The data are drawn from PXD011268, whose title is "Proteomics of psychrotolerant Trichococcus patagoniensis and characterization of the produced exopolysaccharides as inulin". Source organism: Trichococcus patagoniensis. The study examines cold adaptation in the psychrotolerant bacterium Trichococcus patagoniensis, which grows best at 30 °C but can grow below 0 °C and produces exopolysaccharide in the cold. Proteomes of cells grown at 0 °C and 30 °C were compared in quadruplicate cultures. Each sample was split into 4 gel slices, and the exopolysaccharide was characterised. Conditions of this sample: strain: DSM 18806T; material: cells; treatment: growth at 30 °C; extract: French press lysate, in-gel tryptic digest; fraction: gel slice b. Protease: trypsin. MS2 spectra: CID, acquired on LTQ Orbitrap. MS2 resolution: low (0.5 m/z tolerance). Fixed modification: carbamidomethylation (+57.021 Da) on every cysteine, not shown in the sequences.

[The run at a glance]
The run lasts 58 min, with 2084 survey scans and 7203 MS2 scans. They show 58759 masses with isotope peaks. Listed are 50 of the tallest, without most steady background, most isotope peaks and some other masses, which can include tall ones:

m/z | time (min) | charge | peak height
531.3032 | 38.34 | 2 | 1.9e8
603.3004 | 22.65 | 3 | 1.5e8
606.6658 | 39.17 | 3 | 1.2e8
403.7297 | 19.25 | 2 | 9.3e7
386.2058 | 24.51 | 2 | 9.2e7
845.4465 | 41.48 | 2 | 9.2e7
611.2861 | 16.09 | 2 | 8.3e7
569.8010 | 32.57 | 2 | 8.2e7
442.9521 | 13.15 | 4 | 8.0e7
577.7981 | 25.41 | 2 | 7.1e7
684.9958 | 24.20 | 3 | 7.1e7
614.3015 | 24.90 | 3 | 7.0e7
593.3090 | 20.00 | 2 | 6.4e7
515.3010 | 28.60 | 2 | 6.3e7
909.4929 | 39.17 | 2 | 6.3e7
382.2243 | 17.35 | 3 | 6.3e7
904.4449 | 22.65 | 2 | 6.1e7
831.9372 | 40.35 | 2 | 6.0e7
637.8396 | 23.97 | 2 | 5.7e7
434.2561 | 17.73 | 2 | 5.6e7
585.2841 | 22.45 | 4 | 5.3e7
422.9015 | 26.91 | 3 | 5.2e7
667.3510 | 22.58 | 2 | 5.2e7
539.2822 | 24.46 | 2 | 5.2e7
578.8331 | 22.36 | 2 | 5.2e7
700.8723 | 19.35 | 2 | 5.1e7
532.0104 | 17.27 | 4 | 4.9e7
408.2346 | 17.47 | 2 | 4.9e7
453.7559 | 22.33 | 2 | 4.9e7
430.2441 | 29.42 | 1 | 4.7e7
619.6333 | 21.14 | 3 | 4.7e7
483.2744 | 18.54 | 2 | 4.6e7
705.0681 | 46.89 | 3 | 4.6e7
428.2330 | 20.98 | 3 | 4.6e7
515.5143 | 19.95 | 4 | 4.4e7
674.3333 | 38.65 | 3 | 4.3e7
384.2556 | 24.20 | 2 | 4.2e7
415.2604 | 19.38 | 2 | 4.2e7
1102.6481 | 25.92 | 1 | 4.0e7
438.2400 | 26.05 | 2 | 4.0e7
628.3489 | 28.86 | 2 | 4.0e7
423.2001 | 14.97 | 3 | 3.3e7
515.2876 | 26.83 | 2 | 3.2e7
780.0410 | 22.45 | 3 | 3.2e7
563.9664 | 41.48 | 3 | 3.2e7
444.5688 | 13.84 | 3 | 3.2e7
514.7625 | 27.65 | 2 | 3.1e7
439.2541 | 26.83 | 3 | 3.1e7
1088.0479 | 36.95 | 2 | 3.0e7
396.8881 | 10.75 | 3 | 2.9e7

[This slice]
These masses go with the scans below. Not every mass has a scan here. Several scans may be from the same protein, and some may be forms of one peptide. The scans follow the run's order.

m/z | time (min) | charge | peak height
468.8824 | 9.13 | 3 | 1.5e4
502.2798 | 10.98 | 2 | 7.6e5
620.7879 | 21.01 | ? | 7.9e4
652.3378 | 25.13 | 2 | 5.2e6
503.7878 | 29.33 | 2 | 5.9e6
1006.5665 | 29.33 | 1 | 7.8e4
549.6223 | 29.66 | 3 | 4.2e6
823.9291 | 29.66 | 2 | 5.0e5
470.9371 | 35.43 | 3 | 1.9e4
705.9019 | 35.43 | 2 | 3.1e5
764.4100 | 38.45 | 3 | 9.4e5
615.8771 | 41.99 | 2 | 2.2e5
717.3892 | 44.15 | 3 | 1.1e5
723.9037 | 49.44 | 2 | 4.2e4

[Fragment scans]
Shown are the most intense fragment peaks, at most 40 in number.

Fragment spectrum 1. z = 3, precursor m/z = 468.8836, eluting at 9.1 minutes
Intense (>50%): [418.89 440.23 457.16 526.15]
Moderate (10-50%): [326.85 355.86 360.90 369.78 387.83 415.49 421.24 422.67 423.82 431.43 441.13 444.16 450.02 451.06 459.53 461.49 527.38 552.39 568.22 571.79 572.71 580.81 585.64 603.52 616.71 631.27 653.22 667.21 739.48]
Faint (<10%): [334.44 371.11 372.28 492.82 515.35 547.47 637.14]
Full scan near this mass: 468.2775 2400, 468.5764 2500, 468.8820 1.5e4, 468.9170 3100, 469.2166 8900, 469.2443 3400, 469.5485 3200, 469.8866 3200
Fragment ions:
421.24,y3 +CNK
568.22,y4 +M(ox)
667.21,y5 +V
440.23,y7++ +PD
526.15,b5
369.78,b7++ +PD
418.89,b8++ +V
492.82,b9++ +M(ox)
572.71,b10++ +C
Best match: GRTPNPDVM(ox)CNK
Confidence: good, 90%
Other candidates: none
Protein: tRNA-specific 2-thiouridylase MnmA (mnmA, A0A2T5IR89)

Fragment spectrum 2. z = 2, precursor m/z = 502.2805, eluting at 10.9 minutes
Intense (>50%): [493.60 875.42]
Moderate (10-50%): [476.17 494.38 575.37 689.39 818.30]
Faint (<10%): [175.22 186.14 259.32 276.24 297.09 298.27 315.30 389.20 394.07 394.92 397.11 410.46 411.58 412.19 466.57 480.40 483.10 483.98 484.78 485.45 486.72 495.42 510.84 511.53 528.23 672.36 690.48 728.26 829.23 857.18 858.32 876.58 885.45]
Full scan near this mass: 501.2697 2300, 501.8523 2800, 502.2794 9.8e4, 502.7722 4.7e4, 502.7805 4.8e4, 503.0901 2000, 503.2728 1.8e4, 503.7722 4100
Fragment ions:
175.22,y1 +R
276.24,y2 +T
389.20,y3 +I
476.17,y4 +S
575.37,y5 +V
689.39,y6 +N
818.30,y7 +E
875.42,y8 +G
186.14,b2 +KG
315.30,b3 +E
528.23,b5 +NV
728.26,b7 +SI
829.23,b8 +T
672.36,y6-NH3
858.32,y8-NH3
297.09,b3-H2O
412.19,b4-NH3
493.60,precursor-H2O++
690.48,y6 isotope
876.58,y8 isotope
Best match: KGENVSITR
Confidence: firm, 99%
Other candidates: none
Protein: ATP-dependent Clp protease ATP-binding subunit ClpX (clpX, A0A2T5ILN0)

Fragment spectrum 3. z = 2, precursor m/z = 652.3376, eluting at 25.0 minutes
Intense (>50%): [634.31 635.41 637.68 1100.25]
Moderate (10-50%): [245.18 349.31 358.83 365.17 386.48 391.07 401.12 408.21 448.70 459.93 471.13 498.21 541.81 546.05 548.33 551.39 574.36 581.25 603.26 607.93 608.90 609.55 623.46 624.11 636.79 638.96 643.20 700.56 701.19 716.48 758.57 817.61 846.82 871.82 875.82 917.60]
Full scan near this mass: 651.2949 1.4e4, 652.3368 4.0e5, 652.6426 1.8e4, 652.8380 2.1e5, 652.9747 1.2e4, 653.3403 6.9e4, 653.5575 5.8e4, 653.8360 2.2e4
Fragment ions:
546.05,y6
603.26,y7 +G
716.48,y8 +I
358.83,y8++
608.90,y12++
701.19,b6
1100.25,b11
643.20,precursor-H2O++
Best match: SNICLIGPTGSGK
Confidence: firm, 98%
Other candidates: none
Protein: ATP-dependent Clp protease ATP-binding subunit ClpX (clpX, A0A2T5ILN0)

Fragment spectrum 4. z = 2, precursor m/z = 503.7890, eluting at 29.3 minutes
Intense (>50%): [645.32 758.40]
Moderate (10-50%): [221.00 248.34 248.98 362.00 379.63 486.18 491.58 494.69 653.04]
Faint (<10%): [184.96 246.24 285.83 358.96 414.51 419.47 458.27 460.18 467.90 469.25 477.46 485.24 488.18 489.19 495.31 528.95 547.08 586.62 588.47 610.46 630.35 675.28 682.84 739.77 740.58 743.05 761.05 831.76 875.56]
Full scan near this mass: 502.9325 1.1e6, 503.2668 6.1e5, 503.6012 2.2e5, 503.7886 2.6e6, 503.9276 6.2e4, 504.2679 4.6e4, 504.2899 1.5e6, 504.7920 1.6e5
Fragment ions:
246.24,y2 +AR
460.18,y4 +TL
588.47,y5 +Q
645.32,y6 +G
758.40,y7 +L
379.63,y7++
248.98,b2 +TF
362.00,b3 +L
547.08,b5 +GQ
630.35,b6-H2O
221.00,a2
494.69,precursor-H2O++
Best match: TFLGQTLAR
Confidence: firm, 99%
Other candidates: none
Protein: ATP-dependent Clp protease ATP-binding subunit ClpX (clpX, A0A2T5ILN0)

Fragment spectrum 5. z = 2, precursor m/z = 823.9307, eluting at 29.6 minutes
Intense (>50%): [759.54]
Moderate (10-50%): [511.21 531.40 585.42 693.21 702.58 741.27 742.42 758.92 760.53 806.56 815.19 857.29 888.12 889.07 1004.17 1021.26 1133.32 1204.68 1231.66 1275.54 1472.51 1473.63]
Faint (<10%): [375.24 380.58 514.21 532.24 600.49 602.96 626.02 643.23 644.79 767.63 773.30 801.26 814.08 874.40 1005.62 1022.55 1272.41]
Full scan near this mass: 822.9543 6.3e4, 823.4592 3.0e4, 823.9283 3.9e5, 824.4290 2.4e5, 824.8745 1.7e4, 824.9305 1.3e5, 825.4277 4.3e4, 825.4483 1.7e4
Fragment ions:
375.24,y3 +AER
531.40,y4 +R
759.54,y6 +VE
874.40,y7 +D
1021.26,y8 +F
511.21,y8++
767.63,y13++
626.02,b6
773.30,b7 +F
888.12,b8 +D
1272.41,b11 +VER
1472.51,b13 +AE
514.21,y4-NH3
643.23,y5-NH3
741.27,y6-H2O
857.29,y7-NH3
1133.32,y9-NH3
1275.54,y11-NH3
532.24,y4 isotope
760.53,y6 isotope
889.07,b8 isotope
1473.63,b13 isotope
Best match: LLQAAEFDVERAER
Confidence: firm, 99%
Other candidates: none
Protein: ATP-dependent Clp protease ATP-binding subunit ClpX (clpX, A0A2T5ILN0)

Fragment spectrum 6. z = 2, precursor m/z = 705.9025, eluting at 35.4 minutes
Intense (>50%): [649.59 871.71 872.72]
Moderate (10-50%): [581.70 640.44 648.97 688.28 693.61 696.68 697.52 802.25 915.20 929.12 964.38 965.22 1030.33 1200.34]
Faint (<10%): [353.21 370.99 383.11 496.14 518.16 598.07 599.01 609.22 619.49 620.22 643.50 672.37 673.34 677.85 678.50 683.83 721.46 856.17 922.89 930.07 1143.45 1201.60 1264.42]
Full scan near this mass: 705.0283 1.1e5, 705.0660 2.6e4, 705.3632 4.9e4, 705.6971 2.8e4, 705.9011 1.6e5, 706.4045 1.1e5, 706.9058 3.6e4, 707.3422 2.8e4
Fragment ions:
518.16,y5
688.28,y7 +GL
802.25,y8 +N
915.20,y9 +I
1030.33,y10 +D
1143.45,y11 +I
1200.34,y12 +G
649.59,y13++ +P
496.14,b5
609.22,b6 +I
1264.42,b13
640.44,y13-H2O++
353.21,a4
696.68,precursor-H2O++
Best match: IPGIDINGLNGTVK
Confidence: firm, 99%
Other candidates: none
Protein: Oligopeptide transport system permease protein (C8U37_10836, A0A2T5IKX8)

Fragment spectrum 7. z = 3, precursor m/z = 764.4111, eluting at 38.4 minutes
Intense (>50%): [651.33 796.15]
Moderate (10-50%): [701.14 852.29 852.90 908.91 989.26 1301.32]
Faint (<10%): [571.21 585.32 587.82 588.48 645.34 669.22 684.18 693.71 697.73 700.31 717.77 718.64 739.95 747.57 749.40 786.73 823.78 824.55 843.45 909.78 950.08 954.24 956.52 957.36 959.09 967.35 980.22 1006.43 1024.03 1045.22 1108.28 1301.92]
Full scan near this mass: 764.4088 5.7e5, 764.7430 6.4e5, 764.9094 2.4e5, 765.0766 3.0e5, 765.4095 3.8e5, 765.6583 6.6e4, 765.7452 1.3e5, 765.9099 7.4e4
Fragment ions:
645.34,y6
1006.43,y9 +TFL
796.15,y16++
908.91,y18++ +LI
989.26,y19++ +C
701.14,b6
956.52,b9 +GPT
980.22,y19-H2O++
684.18,b6-NH3
852.29,b17++ or y17++
Best match: SNICLIGPTGSGKTFLGQTLAR
Confidence: firm, 99%
Other candidates: none
Protein: ATP-dependent Clp protease ATP-binding subunit ClpX (clpX, A0A2T5ILN0)

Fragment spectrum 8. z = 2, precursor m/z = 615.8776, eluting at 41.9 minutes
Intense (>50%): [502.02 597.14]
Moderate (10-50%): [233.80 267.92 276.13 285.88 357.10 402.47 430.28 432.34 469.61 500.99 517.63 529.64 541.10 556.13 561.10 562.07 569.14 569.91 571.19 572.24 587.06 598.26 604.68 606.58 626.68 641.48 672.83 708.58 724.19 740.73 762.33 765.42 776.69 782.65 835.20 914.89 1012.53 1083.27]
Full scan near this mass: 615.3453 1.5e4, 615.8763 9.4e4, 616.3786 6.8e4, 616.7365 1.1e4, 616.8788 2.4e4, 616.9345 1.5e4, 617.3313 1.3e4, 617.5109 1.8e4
Fragment ions: none
Best match: unknown

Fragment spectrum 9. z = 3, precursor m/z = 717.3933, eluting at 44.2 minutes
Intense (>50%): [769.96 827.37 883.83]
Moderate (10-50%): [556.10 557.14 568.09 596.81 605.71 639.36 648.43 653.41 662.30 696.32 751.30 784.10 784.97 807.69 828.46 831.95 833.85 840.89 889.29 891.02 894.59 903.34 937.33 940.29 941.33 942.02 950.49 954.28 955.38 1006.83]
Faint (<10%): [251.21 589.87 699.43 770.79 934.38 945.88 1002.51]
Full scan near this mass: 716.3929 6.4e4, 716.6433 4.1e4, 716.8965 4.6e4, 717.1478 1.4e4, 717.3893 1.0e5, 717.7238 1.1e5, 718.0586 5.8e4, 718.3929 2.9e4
Fragment ions:
827.37,y7
940.29,y8 +I
950.49,y16++
1006.83,y17++ +L
251.21,b2 +HL
954.28,b8
605.71,b10++ +QQ
662.30,b11++ +I
831.95,b14++ +IPE
889.29,b15++ +D
945.88,b16++ +L
1002.51,b17++ +L
696.32,y6-H2O
589.87,y10-H2O++
596.81,b10-H2O++
653.41,b11-H2O++
941.33,y8 isotope
955.38,b8 isotope
Best match: HLEDKSIMQQIIPEDLLK
Confidence: firm, 99%
Other candidates: none
Protein: ATP-dependent Clp protease ATP-binding subunit ClpX (clpX, A0A2T5ILN0)

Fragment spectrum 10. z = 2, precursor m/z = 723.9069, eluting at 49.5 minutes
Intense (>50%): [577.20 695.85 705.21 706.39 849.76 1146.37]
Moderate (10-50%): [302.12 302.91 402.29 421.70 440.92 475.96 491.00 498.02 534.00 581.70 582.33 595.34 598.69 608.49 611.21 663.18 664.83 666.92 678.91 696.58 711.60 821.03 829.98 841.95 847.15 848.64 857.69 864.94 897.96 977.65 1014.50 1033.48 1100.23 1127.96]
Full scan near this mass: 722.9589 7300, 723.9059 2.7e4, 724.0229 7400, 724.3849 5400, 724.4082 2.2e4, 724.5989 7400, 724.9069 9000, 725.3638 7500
Fragment ions:
582.33,y6
421.70,y8++ +FL
491.00,b4
1033.48,b9
1146.37,b10 +I
Best match: EFLTNFLPAIPGK
Confidence: tentative, 45%
Other candidates: none of these [tentative, 55%]
Protein: tRNA-specific 2-thiouridylase MnmA (mnmA, A0A2T5IR89), if the peptide is right

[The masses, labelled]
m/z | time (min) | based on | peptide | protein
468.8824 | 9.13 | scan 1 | GRTPNPDVM(ox)CNK | mnmA
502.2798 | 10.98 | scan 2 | KGENVSITR | clpX
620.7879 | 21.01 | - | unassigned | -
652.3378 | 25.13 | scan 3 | SNICLIGPTGSGK | clpX
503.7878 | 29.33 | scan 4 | TFLGQTLAR | clpX
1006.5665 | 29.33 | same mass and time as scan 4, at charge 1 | TFLGQTLAR | clpX
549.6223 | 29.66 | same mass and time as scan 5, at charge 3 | LLQAAEFDVERAER | clpX
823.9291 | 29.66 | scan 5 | LLQAAEFDVERAER | clpX
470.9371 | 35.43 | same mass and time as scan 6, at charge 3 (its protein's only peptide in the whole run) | IPGIDINGLNGTVK | Oligopeptide transport system permease protein (A0A2T5IKX8) (rests on one peptide)
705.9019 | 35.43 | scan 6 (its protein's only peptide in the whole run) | IPGIDINGLNGTVK | Oligopeptide transport system permease protein (A0A2T5IKX8) (rests on one peptide)
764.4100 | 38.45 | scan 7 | SNICLIGPTGSGKTFLGQTLAR | clpX
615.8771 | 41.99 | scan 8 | unassigned | -
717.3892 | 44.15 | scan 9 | HLEDKSIMQQIIPEDLLK | clpX
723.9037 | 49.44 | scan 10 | EFLTNFLPAIPGK (only a guess) | mnmA, if the peptide is right

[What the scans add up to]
- Scans 2, 3, 4, 5, 7 and 9: 6 peptides of ATP-dependent Clp protease ATP-binding subunit ClpX (clpX, A0A2T5ILN0). These scans cover residues 112-133, 164-177, 191-199 and 275-292 of its 415 residues.